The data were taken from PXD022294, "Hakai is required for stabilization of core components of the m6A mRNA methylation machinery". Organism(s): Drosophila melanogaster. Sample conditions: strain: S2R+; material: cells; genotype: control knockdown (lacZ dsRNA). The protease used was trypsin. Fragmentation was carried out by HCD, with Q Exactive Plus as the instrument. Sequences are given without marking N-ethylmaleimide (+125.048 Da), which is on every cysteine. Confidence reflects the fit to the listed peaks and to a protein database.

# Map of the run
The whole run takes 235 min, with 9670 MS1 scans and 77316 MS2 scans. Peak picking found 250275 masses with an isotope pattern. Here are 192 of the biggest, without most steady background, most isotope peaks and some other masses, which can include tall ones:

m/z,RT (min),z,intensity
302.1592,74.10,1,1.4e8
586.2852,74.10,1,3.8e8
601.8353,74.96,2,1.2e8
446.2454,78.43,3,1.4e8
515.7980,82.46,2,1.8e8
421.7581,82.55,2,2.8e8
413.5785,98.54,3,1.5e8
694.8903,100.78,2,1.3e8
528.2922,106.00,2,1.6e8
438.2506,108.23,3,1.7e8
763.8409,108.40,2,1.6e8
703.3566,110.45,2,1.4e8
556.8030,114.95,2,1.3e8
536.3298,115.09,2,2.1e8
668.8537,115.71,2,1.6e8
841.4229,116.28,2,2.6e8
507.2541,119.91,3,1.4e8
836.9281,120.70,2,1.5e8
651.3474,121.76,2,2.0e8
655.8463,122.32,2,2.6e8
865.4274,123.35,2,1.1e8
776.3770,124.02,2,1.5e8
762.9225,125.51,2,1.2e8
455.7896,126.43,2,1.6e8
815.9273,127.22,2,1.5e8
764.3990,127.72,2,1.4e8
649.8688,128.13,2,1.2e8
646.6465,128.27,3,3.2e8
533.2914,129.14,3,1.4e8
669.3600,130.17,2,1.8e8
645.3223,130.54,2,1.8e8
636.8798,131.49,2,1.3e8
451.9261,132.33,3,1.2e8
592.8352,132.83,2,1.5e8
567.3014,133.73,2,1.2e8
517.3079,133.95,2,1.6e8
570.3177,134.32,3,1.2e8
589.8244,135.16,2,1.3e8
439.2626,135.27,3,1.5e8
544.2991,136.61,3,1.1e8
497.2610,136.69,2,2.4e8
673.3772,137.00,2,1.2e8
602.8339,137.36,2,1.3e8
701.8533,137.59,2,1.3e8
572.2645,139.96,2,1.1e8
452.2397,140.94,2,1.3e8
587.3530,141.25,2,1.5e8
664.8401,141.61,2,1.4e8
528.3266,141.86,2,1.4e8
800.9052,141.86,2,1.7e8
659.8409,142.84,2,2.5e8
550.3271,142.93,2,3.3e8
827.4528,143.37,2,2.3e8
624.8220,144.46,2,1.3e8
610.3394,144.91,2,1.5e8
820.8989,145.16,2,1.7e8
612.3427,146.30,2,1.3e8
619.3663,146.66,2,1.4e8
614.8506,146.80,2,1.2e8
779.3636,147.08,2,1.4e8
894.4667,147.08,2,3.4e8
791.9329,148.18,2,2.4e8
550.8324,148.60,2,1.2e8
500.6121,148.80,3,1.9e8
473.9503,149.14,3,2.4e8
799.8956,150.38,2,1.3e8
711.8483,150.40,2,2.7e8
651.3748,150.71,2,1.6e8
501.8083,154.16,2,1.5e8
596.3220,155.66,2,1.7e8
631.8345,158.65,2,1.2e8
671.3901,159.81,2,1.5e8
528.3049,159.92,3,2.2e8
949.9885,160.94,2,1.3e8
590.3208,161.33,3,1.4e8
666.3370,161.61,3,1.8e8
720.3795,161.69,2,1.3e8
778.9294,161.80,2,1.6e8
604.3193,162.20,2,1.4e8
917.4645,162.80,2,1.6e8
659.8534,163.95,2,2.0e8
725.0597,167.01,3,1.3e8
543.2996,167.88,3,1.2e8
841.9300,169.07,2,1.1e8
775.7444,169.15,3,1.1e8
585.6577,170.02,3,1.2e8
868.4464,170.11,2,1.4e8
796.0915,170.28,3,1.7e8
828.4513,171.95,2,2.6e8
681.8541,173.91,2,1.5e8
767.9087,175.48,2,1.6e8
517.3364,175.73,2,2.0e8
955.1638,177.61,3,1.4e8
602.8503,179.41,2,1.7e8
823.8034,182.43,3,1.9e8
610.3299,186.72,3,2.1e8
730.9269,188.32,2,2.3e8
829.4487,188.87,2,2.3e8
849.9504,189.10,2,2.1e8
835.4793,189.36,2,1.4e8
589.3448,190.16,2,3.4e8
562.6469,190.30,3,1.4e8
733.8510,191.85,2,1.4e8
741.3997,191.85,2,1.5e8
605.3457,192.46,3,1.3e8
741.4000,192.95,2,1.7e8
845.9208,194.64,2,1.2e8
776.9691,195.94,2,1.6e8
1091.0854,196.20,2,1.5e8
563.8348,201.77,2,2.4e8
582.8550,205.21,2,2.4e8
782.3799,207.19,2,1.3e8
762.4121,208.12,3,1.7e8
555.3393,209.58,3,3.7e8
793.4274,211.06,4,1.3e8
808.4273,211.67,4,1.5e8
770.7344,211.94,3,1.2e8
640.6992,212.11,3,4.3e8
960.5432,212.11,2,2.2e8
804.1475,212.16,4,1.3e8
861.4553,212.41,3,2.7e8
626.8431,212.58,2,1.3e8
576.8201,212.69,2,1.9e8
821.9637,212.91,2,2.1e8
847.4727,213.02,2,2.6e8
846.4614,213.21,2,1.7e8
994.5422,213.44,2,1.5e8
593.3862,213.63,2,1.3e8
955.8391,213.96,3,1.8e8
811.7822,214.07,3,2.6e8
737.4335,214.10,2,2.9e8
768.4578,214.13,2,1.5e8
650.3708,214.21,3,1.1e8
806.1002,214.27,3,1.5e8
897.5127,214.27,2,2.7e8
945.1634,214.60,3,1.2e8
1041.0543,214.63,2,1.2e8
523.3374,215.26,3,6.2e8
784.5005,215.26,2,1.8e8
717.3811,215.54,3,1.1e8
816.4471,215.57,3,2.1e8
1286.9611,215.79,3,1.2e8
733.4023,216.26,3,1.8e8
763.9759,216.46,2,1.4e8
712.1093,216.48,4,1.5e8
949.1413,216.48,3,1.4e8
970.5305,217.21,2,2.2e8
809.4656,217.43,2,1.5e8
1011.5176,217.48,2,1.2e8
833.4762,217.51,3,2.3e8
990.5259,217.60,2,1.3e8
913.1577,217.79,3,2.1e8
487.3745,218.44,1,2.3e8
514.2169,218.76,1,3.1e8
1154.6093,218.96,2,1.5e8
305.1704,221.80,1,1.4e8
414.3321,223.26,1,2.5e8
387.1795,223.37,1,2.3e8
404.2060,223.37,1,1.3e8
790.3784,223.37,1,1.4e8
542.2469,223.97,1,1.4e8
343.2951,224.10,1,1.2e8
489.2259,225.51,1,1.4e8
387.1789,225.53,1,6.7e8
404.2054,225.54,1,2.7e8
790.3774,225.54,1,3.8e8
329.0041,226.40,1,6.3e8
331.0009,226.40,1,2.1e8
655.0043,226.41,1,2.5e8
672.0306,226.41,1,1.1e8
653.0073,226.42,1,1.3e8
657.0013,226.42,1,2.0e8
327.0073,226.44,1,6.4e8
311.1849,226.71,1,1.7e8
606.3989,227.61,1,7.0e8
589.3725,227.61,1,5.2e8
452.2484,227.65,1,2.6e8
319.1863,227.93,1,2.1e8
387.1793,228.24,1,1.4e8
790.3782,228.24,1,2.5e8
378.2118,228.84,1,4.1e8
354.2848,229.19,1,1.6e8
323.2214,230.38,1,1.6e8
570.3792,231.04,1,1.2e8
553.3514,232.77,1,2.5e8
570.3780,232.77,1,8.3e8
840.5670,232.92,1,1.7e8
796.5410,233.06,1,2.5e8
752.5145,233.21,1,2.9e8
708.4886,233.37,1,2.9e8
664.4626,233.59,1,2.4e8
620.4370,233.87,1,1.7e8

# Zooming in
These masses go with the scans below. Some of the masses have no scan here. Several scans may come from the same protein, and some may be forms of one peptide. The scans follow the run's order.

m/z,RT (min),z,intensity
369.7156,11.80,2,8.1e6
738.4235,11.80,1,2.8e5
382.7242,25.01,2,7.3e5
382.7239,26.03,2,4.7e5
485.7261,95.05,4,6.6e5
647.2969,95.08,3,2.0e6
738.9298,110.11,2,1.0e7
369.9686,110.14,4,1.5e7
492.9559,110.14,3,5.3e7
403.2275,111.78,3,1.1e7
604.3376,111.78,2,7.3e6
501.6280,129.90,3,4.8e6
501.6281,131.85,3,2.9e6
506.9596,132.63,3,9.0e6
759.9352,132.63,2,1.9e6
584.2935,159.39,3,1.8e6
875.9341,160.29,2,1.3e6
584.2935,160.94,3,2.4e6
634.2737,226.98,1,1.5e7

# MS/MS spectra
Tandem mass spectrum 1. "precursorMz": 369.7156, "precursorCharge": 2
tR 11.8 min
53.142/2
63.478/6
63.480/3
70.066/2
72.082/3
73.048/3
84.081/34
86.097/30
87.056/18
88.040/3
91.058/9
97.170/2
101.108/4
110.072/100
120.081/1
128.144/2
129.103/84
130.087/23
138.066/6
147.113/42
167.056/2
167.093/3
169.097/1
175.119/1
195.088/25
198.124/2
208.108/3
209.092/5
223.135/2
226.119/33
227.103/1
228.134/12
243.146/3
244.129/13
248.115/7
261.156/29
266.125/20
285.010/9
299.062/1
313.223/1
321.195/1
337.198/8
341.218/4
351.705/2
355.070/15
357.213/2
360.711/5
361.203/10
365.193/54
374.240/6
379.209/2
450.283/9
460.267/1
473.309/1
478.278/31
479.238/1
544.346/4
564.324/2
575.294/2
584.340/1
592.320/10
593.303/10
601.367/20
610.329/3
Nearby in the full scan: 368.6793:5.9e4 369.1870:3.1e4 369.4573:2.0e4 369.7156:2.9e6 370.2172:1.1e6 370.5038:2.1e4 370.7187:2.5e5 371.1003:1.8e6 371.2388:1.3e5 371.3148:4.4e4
Rank 1: HGAVINK
Confidence: 0.99
From: Dodeca-satellite-binding protein 1, isoform A (Dp1, Q7KN75)
Marked peaks:
imm. H: 110.072
y1-H2O: 129.103
b4: 365.193
y1: 147.113
imm. K-NH3: 84.081
b5: 478.278
imm. L/I: 86.097
y2: 261.156
b2: 195.088
y1-NH3: 130.087
y6: 601.367
b3: 266.125
imm. N: 87.056
y2-NH3: 244.129
IN internal: 228.134
p-NH3^2: 361.203
b6: 592.320
a5: 450.283
a4: 337.198
b3-H2O: 248.115
y3: 374.240
p-H2O^2: 360.711
y5: 544.346
imm. K: 101.108
GAVI internal: 341.218
imm. V: 72.082
a2: 167.093
y2-H2O: 243.146
y3-NH3: 357.213
b6-NH3: 575.294
a6: 564.324
y6-NH3: 584.340
y4: 473.309
b5-H2O: 460.267

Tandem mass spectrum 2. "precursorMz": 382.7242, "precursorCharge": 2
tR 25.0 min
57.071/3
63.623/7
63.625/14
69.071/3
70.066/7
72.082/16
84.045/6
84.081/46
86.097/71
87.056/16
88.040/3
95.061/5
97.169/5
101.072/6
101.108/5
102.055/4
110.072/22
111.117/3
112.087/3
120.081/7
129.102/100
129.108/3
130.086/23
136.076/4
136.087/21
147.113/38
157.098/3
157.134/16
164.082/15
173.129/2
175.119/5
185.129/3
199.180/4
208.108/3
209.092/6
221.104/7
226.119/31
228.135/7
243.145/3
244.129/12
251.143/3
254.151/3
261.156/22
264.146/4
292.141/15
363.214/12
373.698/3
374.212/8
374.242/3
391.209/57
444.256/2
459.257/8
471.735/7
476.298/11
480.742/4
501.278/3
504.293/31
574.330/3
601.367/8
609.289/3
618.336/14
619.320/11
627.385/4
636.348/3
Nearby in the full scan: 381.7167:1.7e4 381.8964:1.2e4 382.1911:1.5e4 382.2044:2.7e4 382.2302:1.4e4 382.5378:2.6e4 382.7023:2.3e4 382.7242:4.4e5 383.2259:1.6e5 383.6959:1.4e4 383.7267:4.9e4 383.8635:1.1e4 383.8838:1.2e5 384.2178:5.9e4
Against scan 1, this peptide measures about 26.02 Da heavier. The peaks in common include that scan's y1, y2, y3 and y6. Shifted by that mass: scan 1's b2 to 221.104, b3 to 292.141, b4 to 391.209, b5 to 504.293, b6 to 618.336.
Rank 1: [Delta:H(2)C(2)]-HGAVINK
Confidence: 0.85
From: Dodeca-satellite-binding protein 1, isoform A (Dp1, Q7KN75)
Marked peaks:
y1-H2O: 129.102
imm. L/I: 86.097
b4: 391.209
imm. K-NH3: 84.081
y1: 147.113
b5: 504.293
y1-NH3: 130.086
imm. H: 110.072
y2: 261.156
a1: 136.087
imm. N: 87.056
imm. V: 72.082
b1: 164.082
b3: 292.141
b6: 618.336
a4: 363.214
y2-NH3: 244.129
a5: 476.298
y6: 601.367
p-NH3^2: 374.212
b2: 221.104
IN internal: 228.135
imm. K: 101.108
a3: 264.146
y3: 374.242
y2-H2O: 243.145

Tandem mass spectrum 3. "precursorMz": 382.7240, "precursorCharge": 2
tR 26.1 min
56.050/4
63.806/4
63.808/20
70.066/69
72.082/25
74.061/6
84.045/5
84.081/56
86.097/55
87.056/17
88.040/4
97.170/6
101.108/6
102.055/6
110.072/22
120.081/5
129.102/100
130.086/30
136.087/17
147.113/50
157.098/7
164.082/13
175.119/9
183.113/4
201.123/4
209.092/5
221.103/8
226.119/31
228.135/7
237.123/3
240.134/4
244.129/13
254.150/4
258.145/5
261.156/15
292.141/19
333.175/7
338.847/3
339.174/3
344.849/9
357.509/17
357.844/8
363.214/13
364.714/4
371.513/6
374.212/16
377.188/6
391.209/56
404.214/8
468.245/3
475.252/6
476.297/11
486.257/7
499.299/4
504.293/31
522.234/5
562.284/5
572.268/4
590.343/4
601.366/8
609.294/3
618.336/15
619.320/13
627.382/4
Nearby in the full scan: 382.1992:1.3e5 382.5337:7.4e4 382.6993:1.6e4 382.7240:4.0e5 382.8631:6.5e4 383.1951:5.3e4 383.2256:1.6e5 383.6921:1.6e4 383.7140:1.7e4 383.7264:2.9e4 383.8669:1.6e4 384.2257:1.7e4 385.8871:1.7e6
Same precursor as scan 2. Recurring here: scan 2's b2, b3, b4, b5, b6, y1, y2 and y6.
Rank 1: [Delta:H(2)C(2)]-HGAVINK
Confidence: 0.85
From: Dodeca-satellite-binding protein 1, isoform A (Dp1, Q7KN75)
Marked peaks:
y1-H2O: 129.102
b4: 391.209
imm. K-NH3: 84.081
imm. L/I: 86.097
y1: 147.113
b5: 504.293
y1-NH3: 130.086
imm. V: 72.082
imm. H: 110.072
b3: 292.141
a1: 136.087
imm. N: 87.056
p-NH3^2: 374.212
y2: 261.156
b6: 618.336
b1: 164.082
a4: 363.214
y2-NH3: 244.129
a5: 476.297
y6: 601.366
b2: 221.103
IN internal: 228.135
imm. K: 101.108
a6: 590.343

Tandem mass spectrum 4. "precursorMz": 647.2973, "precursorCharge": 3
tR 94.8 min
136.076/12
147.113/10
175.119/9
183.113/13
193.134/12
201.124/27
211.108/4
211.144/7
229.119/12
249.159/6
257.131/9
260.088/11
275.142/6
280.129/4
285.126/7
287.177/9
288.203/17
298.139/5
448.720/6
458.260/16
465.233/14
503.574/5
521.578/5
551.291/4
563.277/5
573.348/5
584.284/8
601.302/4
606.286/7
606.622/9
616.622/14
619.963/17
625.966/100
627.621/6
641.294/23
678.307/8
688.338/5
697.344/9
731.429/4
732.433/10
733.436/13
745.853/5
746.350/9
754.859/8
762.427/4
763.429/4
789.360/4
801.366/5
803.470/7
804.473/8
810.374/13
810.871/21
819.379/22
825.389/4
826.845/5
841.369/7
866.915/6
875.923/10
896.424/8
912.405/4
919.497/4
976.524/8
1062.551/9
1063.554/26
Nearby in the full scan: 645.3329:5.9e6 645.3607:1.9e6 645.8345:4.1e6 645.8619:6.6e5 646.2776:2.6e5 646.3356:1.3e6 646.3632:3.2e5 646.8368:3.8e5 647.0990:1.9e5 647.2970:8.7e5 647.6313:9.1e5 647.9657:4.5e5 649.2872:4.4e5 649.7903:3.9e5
Rank 1: [Acetyl]-M[Oxidation]IEDYEADRADRELR
Confidence: 0.90
From: Dodeca-satellite-binding protein 1, isoform A (Dp1, Q7KN75)
Marked peaks:
p-CH4SO^3: 625.966
p-H2O^3: 641.294
y13^2: 819.379
y13-NH3^2: 810.871
y2: 288.203
y7^2: 458.260
y13-H2O^2: 810.374
imm. Y: 136.076
y14^2: 875.923
y4^2: 287.177
y1: 175.119
y12-NH3^2: 746.350
y11^2: 697.344
y14^3: 584.284
y12^2: 754.859
b2-H2O: 285.126
a2: 275.142
y14-H2O^2: 866.915
y12^3: 503.574
y12-H2O^2: 745.853
y11-H2O^2: 688.338
y4: 573.348
b13^2: 826.845
y9^2: 551.291

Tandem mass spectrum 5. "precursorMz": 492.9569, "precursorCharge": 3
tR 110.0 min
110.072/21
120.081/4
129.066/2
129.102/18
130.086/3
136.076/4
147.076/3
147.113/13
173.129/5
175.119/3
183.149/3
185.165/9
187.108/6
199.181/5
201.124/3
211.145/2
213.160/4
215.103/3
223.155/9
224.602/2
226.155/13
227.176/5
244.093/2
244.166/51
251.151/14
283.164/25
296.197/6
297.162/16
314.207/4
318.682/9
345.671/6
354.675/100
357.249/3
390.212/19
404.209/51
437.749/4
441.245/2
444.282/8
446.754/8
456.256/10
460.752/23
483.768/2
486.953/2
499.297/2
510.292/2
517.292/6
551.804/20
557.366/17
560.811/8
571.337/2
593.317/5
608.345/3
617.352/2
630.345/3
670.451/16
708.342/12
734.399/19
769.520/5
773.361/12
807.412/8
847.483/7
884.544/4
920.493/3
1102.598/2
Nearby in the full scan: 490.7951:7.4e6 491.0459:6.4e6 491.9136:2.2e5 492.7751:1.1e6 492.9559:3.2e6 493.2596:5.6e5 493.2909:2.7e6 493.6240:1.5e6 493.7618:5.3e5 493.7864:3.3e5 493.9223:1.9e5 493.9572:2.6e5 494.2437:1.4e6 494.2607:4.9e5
Rank 1: LRADHDVIISLPK
Confidence: 0.99
From: Dodeca-satellite-binding protein 1, isoform A (Dp1, Q7KN75)
Marked peaks:
b6^2: 354.675
y2: 244.166
b7^2: 404.209
b8^2: 460.752
imm. H: 110.072
b10-H2O^2: 551.804
y1-H2O: 129.102
y5: 557.366
y6: 670.451
b5^2: 297.162
y1: 147.113
y2-H2O: 226.155
b6: 708.342
b4: 456.256
VI-CO internal: 185.165
y4: 444.282
b7: 807.412
b10^2: 560.811
b9^2: 517.292
b6-H2O^2: 345.671
DV-CO internal: 187.108
IIS-H2O internal: 296.197
II-CO internal: 199.181
y7: 769.520
b5: 593.317
II internal: 227.176
IS-CO internal: 173.129
y8: 884.544
IIS internal: 314.207
VI internal: 213.160
IS internal: 201.124
y1-NH3: 130.086
LP-CO internal: 183.149
b8: 920.493
b11-H2O^2: 608.345
DV internal: 215.103
y3: 357.249
b10-H2O: 1102.598
b11^2: 617.352
p-H2O^3: 486.953
LP internal: 211.145

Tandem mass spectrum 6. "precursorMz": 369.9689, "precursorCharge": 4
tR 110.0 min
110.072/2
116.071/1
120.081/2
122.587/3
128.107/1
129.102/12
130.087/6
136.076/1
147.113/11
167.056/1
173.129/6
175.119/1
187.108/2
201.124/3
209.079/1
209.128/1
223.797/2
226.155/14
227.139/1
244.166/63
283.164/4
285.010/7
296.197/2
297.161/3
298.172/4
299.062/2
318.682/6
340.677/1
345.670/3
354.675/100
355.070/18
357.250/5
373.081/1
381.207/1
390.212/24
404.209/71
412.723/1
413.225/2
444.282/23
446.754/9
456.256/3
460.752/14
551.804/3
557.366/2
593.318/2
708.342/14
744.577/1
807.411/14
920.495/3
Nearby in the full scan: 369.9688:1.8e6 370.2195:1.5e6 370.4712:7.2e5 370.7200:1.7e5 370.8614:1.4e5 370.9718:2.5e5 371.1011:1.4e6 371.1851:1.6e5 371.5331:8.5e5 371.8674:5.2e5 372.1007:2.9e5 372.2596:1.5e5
Same neutral mass as scan 5, in a different charge state and at about the same time. Shared peaks include scan 5's b7^2, b8, b8^2, y1, y2, y3, y4 and y5.
Rank 1: LRADHDVIISLPK
Confidence: 0.99
From: Dodeca-satellite-binding protein 1, isoform A (Dp1, Q7KN75)
Marked peaks:
b6^2: 354.675
b7^2: 404.209
y2: 244.166
y4: 444.282
b7: 807.411
b8^2: 460.752
y2-H2O: 226.155
b6: 708.342
y1-H2O: 129.102
y1: 147.113
IS-CO internal: 173.129
y1-NH3: 130.087
y3: 357.250
IS internal: 201.124
b10-H2O^2: 551.804
b8: 920.495
b5^2: 297.161
b4: 456.256
y2^2: 122.587
b6-H2O^2: 345.670
b5: 593.318
imm. H: 110.072
y5: 557.366
y2-NH3: 227.139

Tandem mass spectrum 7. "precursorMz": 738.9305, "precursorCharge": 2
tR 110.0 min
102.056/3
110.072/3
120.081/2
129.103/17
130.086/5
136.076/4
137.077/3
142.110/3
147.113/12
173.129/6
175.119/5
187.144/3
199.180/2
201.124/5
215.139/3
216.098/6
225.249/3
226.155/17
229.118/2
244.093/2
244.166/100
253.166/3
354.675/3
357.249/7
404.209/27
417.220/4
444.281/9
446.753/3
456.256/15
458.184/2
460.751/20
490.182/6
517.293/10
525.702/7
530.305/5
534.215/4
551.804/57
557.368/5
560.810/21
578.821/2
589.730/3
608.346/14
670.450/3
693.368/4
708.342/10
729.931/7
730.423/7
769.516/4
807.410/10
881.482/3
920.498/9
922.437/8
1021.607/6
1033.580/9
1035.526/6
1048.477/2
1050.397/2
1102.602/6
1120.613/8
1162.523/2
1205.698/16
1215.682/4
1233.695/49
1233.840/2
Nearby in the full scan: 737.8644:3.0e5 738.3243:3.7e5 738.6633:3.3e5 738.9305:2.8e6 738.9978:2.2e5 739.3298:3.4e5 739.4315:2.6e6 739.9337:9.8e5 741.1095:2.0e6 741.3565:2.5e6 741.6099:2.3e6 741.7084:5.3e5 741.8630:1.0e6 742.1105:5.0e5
Same neutral mass as scan 6, in a different charge state and at about the same time. Shared peaks include scan 6's b7^2, b8, b8^2, y1, y2, y3, y4 and y5.
Rank 1: LRADHDVIISLPK
Confidence: 0.99
From: Dodeca-satellite-binding protein 1, isoform A (Dp1, Q7KN75)
Marked peaks:
y2: 244.166
b10-H2O^2: 551.804
b11: 1233.695
b7^2: 404.209
b10^2: 560.810
b8^2: 460.751
y2-H2O: 226.155
y1-H2O: 129.103
a11: 1205.698
b4: 456.256
b11-H2O^2: 608.346
y1: 147.113
b7: 807.410
b6: 708.342
b9^2: 517.293
b9: 1033.580
y4: 444.281
b8: 920.498
b10: 1120.613
y3: 357.249
p-H2O^2: 729.931
p-NH3^2: 730.423
y9: 1021.607
b10-H2O: 1102.602
IS-CO internal: 173.129
y5: 557.368
y1-NH3: 130.086
IS internal: 201.124
y7: 769.516
b11-H2O: 1215.682
b2-NH3: 253.166
b6^2: 354.675
imm. H: 110.072
y6: 670.450

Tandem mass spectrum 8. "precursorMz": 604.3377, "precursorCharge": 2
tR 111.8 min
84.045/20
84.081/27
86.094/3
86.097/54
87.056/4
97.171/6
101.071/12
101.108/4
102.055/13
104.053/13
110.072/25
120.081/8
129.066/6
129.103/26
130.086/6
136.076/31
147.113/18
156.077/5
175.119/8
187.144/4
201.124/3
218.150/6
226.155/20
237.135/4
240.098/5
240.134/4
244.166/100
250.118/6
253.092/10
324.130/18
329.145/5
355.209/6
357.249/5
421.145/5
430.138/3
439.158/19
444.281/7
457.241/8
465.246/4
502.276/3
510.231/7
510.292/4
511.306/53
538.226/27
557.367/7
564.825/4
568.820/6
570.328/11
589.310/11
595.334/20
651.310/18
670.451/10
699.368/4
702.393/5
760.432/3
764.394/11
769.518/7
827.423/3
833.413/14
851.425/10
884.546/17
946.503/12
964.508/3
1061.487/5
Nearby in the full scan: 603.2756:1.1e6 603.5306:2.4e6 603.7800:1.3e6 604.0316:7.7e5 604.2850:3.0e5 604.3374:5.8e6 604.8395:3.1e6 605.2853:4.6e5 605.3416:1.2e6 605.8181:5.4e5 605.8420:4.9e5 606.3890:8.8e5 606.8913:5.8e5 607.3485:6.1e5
Relative to scan 7, the neutral mass is about 269.19 Da lighter. The peaks in common include that scan's y1, y2, y3, y4, y5, y6 and y7. Shifted by that mass: scan 7's b6 to 439.158 (b4 here), b7 to 538.226 (b5 here), b8 to 651.310 (b6 here), b9 to 764.394 (b7 here), b10 to 851.425 (b8 here).
Rank 1: ADHDVIISLPK
Confidence: 0.99
From: Dodeca-satellite-binding protein 1, isoform A (Dp1, Q7KN75)
Marked peaks:
y2: 244.166
imm. L/I: 86.097
y9^2: 511.306
b5: 538.226
imm. K-NH3: 84.081
y1-H2O: 129.103
imm. H: 110.072
p-H2O^2: 595.334
y2-H2O: 226.155
b4: 439.158
b3: 324.130
y1: 147.113
b6: 651.310
y8: 884.546
b8-H2O: 833.413
b9-H2O: 946.503
b7: 764.394
b8: 851.425
y6: 670.451
DH internal: 253.092
y7: 769.518
y4: 444.281
a5: 510.231
y5: 557.367
y10^2: 568.820
y1-NH3: 130.086
y3: 357.249
b4-H2O: 421.145
imm. K: 101.108
HDVI internal: 465.246
b9: 964.508
IS internal: 201.124
Probable co-eluting peptide: KQEAIEQNYGGMDDEISFHAK, 4+, precursor 603.28. Ions: y2 218.150, y3 355.209, b4 457.241, y4 502.276, b5 570.328, y5 589.310, b6 699.368, y6 702.393, b7 827.423, y9 1061.487

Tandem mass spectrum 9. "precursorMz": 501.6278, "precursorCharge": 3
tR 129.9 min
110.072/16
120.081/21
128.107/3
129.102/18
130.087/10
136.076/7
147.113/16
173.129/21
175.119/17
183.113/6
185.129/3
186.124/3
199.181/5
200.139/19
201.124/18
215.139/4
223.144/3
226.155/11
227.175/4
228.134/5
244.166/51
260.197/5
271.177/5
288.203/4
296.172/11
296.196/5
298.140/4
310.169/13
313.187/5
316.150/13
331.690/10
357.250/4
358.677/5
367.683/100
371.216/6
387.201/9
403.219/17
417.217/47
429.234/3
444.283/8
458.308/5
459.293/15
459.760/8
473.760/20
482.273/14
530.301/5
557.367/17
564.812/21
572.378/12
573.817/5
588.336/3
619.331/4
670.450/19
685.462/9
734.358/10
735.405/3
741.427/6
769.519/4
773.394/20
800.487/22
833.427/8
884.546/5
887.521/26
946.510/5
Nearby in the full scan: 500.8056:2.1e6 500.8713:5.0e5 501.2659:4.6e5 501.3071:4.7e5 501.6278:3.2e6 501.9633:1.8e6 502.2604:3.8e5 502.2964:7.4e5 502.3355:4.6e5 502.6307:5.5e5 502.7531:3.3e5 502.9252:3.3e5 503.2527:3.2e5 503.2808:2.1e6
Against scan 5, the neutral mass is about 26.01 Da heavier. The peaks in common include that scan's y1, y2, y3, y4, y5, y6, y7 and y8. Shifted by that mass, divided by the ion's charge: scan 5's b4 to 482.273, b5 to 619.331, b5^2 to 310.169, b6 to 734.358, b6^2 to 367.683.
Rank 1: [Delta:H(2)C(2)]-LRADHDVIISLPK
Confidence: 0.75
From: Dodeca-satellite-binding protein 1, isoform A (Dp1, Q7KN75), if the peptide is right
Marked peaks:
b6^2: 367.683
y2: 244.166
b7^2: 417.217
IS-CO internal: 173.129
b10-H2O^2: 564.812
b8^2: 473.760
y6: 670.450
y1-H2O: 129.102
IS internal: 201.124
b3-H2O^2: 175.119
y5: 557.367
y1: 147.113
imm. H: 110.072
b4: 482.273
b5^2: 310.169
y2-H2O: 226.155
b6: 734.358
y1-NH3: 130.087
b7: 833.427
y4: 444.283
IS-H2O internal: 183.113
b6-H2O^2: 358.677
b8: 946.510
II-CO internal: 199.181
b9^2: 530.301
b10^2: 573.817
y8: 884.546
y3: 357.250
b5: 619.331
II internal: 227.175
y7: 769.519

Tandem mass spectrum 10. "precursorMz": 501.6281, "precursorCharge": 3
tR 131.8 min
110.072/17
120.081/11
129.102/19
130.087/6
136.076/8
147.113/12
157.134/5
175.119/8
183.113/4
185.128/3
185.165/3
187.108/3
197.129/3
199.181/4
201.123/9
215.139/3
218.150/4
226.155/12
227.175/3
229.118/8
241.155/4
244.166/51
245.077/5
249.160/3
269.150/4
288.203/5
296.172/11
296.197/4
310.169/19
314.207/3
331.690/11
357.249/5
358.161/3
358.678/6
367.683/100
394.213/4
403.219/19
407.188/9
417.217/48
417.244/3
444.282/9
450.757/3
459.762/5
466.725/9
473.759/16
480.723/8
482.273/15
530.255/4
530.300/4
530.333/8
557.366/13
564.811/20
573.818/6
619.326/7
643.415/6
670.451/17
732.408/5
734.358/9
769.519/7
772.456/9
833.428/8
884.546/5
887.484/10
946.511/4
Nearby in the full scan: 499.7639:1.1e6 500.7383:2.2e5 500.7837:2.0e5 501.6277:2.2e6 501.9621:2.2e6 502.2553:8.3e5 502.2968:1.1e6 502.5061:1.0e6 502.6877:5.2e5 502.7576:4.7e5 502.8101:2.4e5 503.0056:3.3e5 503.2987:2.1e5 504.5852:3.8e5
Compared with scan 5, this peptide measures about 26.01 Da heavier. The peaks in common include that scan's y1, y2, y3, y4, y5, y6, y7 and y8. Moved by the same mass, divided by the ion's charge: that scan's b4 to 482.273, b5 to 619.326, b5^2 to 310.169, b6 to 734.358, b6^2 to 367.683.
Rank 1: [Delta:H(2)C(2)]-LRADHDVIISLPK
Confidence: 0.75
From: Dodeca-satellite-binding protein 1, isoform A (Dp1, Q7KN75), if the peptide is right
Marked peaks:
b6^2: 367.683
y2: 244.166
b7^2: 417.217
b10-H2O^2: 564.811
y1-H2O: 129.102
b5^2: 310.169
imm. H: 110.072
y6: 670.451
b8^2: 473.759
b4: 482.273
y5: 557.366
y1: 147.113
y2-H2O: 226.155
b6: 734.358
IS internal: 201.123
y4: 444.282
b3-H2O^2: 175.119
b7: 833.428
b5: 619.326
y7: 769.519
b10^2: 573.818
y1-NH3: 130.087
b6-H2O^2: 358.678
y8: 884.546
y3: 357.249
IIS-H2O internal: 296.197
IS-H2O internal: 183.113
b9^2: 530.300
b8: 946.511
II-CO internal: 199.181
II internal: 227.175
IIS internal: 314.207

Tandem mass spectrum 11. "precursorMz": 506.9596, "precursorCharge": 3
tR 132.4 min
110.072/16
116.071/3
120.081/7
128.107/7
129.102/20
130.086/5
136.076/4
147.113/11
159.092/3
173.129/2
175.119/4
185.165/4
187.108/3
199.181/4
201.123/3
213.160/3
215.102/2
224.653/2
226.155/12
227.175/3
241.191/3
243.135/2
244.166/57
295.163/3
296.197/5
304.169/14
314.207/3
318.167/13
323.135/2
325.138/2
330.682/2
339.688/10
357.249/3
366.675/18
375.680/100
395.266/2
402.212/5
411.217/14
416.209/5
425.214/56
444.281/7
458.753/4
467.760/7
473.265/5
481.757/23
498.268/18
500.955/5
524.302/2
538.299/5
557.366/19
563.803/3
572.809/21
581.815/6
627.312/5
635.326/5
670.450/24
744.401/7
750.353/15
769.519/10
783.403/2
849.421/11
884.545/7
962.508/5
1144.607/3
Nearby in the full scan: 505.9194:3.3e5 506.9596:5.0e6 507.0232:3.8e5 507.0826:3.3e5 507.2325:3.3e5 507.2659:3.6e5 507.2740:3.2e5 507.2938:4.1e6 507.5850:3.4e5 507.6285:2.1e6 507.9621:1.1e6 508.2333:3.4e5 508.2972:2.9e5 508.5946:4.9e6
Compared with scan 5, the neutral mass is about 42.01 Da heavier. The peaks in common include that scan's y1, y2, y3, y4, y5, y6, y7 and y8. Shifted by that mass, divided by the ion's charge: that scan's b4 to 498.268, b5 to 635.326, b5^2 to 318.167, b6 to 750.353, b6^2 to 375.680.
Rank 1: [Acetyl]-LRADHDVIISLPK
Confidence: 0.80
From: Dodeca-satellite-binding protein 1, isoform A (Dp1, Q7KN75), if the peptide is right
Marked peaks:
b6^2: 375.680
y2: 244.166
b7^2: 425.214
y6: 670.450
b8^2: 481.757
b10-H2O^2: 572.809
y1-H2O: 129.102
y5: 557.366
b6-H2O^2: 366.675
b4: 498.268
imm. H: 110.072
b6: 750.353
b5^2: 318.167
y2-H2O: 226.155
y1: 147.113
b7: 849.421
y7: 769.519
y4: 444.281
a1: 128.107
y8: 884.545
b10^2: 581.815
b5: 635.326
b8: 962.508
y1-NH3: 130.086
b9^2: 538.299
IIS-H2O internal: 296.197
b7-H2O^2: 416.209
p-H2O^3: 500.955
II-CO internal: 199.181
VI-CO internal: 185.165
IS internal: 201.123
II internal: 227.175
IIS internal: 314.207
y3: 357.249
DV-CO internal: 187.108
VI internal: 213.160
b10-H2O: 1144.607
IS-CO internal: 173.129
DV internal: 215.102

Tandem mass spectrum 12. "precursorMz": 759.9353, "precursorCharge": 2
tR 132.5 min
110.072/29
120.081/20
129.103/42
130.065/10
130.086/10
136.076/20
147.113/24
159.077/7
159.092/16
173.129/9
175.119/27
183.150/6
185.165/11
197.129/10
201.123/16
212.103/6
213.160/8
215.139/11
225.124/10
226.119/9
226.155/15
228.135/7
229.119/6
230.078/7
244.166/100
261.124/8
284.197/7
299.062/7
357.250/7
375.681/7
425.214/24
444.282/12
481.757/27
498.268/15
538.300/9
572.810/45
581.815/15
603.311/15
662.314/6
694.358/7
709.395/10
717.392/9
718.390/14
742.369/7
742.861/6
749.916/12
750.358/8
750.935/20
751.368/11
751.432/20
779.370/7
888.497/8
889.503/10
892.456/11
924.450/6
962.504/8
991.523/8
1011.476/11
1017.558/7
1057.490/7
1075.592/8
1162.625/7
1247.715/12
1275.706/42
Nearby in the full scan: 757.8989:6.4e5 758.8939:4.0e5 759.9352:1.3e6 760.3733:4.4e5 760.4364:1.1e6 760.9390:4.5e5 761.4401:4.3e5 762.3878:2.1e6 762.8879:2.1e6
Compared with scan 5, this peptide measures about 42.01 Da heavier. Shared peaks include that scan's y1, y2, y3 and y4. Shifted by that mass, divided by the ion's charge: scan 5's b4 to 498.268, b6 to 750.358, b6^2 to 375.681, b7^2 to 425.214, b8 to 962.504.
Rank 1: [Acetyl]-LRADHDVIISLPK
Confidence: 0.60
From: Dodeca-satellite-binding protein 1, isoform A (Dp1, Q7KN75), if the peptide is right
Marked peaks:
y2: 244.166
b10-H2O^2: 572.810
y1-H2O: 129.103
b11: 1275.706
imm. H: 110.072
b8^2: 481.757
b7^2: 425.214
y1: 147.113
p-H2O^2 iso1: 751.432
p-H2O^2: 750.935
IS internal: 201.123
b4: 498.268
y2-H2O: 226.155
b10^2: 581.815
y4: 444.282
a11: 1247.715
VI-CO internal: 185.165
y1-NH3: 130.086
IS-CO internal: 173.129
b9^2: 538.300
b6: 750.358
b8: 962.504
VI internal: 213.160
b9: 1075.592
b6^2: 375.681
y3: 357.250
b10: 1162.625

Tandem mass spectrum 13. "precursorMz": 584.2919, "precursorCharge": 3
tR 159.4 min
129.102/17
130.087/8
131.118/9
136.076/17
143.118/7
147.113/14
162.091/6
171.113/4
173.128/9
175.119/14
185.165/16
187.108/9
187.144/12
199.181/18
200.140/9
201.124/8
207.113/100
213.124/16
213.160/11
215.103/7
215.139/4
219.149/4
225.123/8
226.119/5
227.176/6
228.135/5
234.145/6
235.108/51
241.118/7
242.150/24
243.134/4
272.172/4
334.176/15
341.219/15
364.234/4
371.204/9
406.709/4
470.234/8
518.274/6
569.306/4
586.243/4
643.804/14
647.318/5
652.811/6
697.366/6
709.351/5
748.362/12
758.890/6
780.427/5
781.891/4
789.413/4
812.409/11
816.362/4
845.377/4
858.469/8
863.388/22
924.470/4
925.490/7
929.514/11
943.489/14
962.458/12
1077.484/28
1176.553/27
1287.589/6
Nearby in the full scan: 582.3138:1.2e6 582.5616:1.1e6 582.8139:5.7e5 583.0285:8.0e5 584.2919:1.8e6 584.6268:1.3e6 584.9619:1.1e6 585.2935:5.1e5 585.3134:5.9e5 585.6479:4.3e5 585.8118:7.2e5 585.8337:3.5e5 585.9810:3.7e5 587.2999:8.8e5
Rank 1: SFVLQVDVDTEFHSK
Confidence: 0.99
From: Dodeca-satellite-binding protein 1, isoform A (Dp1, Q7KN75)
Marked peaks:
a2: 207.113
b2: 235.108
y9: 1077.484
y10: 1176.553
LQ internal: 242.150
y7: 863.388
y1-H2O: 129.102
VL-CO internal: 185.165
b3: 334.176
VLQ internal: 341.219
y11-H2O^2: 643.804
y1: 147.113
y8: 962.458
y6: 748.362
VL internal: 213.160
y3: 371.204
QV-CO internal: 200.140
VD-CO internal: 187.108
y1-NH3: 130.087
VD internal: 215.103
y13^2: 758.890
y4: 518.274
y11-NH3: 1287.589
y2: 234.145
y11^2: 652.811
QV internal: 228.135
y5: 647.318
y12^2: 709.351
b7: 789.413
y7-H2O: 845.377

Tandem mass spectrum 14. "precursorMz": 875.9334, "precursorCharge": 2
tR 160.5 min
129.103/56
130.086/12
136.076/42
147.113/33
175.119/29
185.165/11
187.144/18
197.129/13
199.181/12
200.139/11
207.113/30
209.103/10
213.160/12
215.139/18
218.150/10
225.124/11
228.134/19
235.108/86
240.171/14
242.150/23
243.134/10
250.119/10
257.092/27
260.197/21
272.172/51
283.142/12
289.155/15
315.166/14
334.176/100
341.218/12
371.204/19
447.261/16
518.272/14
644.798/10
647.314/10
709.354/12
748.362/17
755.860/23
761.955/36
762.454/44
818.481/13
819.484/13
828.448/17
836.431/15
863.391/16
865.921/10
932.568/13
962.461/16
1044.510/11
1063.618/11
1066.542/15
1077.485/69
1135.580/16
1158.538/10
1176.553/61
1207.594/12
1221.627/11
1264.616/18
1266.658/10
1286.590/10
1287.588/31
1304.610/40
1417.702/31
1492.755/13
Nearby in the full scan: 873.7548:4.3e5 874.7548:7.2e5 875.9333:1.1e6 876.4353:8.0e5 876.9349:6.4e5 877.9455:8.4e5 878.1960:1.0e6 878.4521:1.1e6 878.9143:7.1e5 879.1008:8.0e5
Same neutral mass as scan 13, at another charge. Shared peaks include scan 13's y4, y5, y6, y7, y8, y9, y10 and y12^2.
Rank 1: SFVLQVDVDTEFHSK
Confidence: 0.99
From: Dodeca-satellite-binding protein 1, isoform A (Dp1, Q7KN75)
Marked peaks:
b3: 334.176
b2: 235.108
y9: 1077.485
y10: 1176.553
y1-H2O: 129.103
y11: 1304.610
y1: 147.113
y12: 1417.702
y11-NH3: 1287.588
a2: 207.113
LQ internal: 242.150
QV internal: 228.134
y3: 371.204
y6: 748.362
b4: 447.261
y8: 962.461
y7: 863.391
y4: 518.272
y12^2: 709.354
y1-NH3: 130.086
VL internal: 213.160
VLQ internal: 341.218
VL-CO internal: 185.165
QV-CO internal: 200.139
y10-H2O: 1158.538
y5: 647.314
y11-H2O: 1286.590

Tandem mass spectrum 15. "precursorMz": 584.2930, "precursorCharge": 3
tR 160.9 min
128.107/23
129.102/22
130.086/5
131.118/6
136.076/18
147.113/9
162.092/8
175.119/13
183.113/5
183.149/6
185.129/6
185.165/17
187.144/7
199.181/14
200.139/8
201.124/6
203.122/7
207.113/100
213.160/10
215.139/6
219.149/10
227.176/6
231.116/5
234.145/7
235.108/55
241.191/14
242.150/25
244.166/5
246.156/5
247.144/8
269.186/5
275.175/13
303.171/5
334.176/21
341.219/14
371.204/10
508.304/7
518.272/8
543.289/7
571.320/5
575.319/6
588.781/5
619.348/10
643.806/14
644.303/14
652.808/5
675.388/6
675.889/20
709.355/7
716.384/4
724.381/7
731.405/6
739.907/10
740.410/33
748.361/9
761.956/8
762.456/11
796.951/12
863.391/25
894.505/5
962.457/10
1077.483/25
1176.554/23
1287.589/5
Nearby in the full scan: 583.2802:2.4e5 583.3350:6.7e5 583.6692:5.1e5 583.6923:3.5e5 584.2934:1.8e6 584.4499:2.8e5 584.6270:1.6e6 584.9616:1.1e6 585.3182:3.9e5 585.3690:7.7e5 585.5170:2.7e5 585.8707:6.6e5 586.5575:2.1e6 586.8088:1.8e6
The same precursor as scan 13, but 2 min later. Shared peaks include that scan's y4, y6, y7, y8, y9, y10, y11^2 and y12^2.
Rank 1: SFVLQVDVDTEFHSK
Confidence: 0.99
From: Dodeca-satellite-binding protein 1, isoform A (Dp1, Q7KN75)
Marked peaks:
a2: 207.113
b2: 235.108
y9: 1077.483
y7: 863.391
LQ internal: 242.150
y10: 1176.554
y1-H2O: 129.102
b3: 334.176
VL-CO internal: 185.165
y11-H2O^2 iso1: 644.303
VLQ internal: 341.219
y11-H2O^2: 643.806
VL internal: 213.160
FV-CO internal: 219.149
y8: 962.457
y3: 371.204
y6: 748.361
y1: 147.113
y4: 518.272
FV internal: 247.144
y2: 234.145
y12^2: 709.355
b5: 575.319
y1-NH3: 130.086
y11^2: 652.808
y11-NH3: 1287.589
y10^2: 588.781

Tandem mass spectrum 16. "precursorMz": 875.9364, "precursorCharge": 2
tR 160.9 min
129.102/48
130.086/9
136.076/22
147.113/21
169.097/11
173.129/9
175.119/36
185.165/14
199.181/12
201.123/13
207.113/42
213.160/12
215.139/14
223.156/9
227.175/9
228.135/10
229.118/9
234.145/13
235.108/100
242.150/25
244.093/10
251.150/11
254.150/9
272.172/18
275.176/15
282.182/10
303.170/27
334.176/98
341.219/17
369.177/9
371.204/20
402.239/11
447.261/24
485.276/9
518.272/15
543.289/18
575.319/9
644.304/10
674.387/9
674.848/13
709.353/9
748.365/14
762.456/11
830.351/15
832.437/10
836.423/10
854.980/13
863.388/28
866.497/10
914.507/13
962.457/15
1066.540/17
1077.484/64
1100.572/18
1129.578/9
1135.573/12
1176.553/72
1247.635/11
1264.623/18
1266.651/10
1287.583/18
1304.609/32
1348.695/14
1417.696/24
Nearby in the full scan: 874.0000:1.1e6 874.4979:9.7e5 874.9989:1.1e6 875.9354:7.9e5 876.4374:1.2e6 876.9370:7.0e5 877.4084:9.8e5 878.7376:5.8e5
Same neutral mass as scan 15, in a different charge state and at about the same time. Recurring here: that scan's y3, y4, y6, y7, y8, y9, y10 and y12^2.
Rank 1: SFVLQVDVDTEFHSK
Confidence: 0.99
From: Dodeca-satellite-binding protein 1, isoform A (Dp1, Q7KN75)
Marked peaks:
b2: 235.108
b3: 334.176
y10: 1176.553
y9: 1077.484
y1-H2O: 129.102
a2: 207.113
y11: 1304.609
y7: 863.388
LQ internal: 242.150
b4: 447.261
y12: 1417.696
y1: 147.113
y3: 371.204
y11-NH3: 1287.583
VLQ internal: 341.219
y8: 962.457
y4: 518.272
y6: 748.365
VL-CO internal: 185.165
y2: 234.145
VL internal: 213.160
QV internal: 228.135
b5: 575.319
b6: 674.387
y12^2: 709.353
y1-NH3: 130.086

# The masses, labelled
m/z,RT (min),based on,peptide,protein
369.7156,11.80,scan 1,HGAVINK,Dp1
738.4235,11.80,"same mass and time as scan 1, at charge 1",HGAVINK,Dp1
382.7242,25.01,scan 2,[Delta:H(2)C(2)]-HGAVINK,Dp1
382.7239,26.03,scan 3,[Delta:H(2)C(2)]-HGAVINK,Dp1
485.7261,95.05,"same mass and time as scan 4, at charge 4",[Acetyl]-M[Oxidation]IEDYEADRADRELR,Dp1
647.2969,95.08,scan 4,[Acetyl]-M[Oxidation]IEDYEADRADRELR,Dp1
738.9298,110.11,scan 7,LRADHDVIISLPK,Dp1
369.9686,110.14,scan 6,LRADHDVIISLPK,Dp1
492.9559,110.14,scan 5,LRADHDVIISLPK,Dp1
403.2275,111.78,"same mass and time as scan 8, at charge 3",ADHDVIISLPK,Dp1
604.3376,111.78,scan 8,ADHDVIISLPK,Dp1
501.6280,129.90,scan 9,[Delta:H(2)C(2)]-LRADHDVIISLPK (uncertain),"Dp1, if the peptide is right"
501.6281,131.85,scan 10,[Delta:H(2)C(2)]-LRADHDVIISLPK (uncertain),"Dp1, if the peptide is right"
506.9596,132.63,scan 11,[Acetyl]-LRADHDVIISLPK (uncertain),"Dp1, if the peptide is right"
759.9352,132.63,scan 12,[Acetyl]-LRADHDVIISLPK (uncertain),"Dp1, if the peptide is right"
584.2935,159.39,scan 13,SFVLQVDVDTEFHSK,Dp1
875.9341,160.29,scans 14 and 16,SFVLQVDVDTEFHSK,Dp1
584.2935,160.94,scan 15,SFVLQVDVDTEFHSK,Dp1
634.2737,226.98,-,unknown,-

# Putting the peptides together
- Scans 1, 2, 3, 4, 5, 6, 7, 8, 13, 14, 15 and 16: 5 peptides of Dodeca-satellite-binding protein 1, isoform A (Dp1, Q7KN75). These scans cover residues 1058-1087 and 1092-1111 of its 1301 residues. Scans 9, 10, 11 and 12 may belong here too.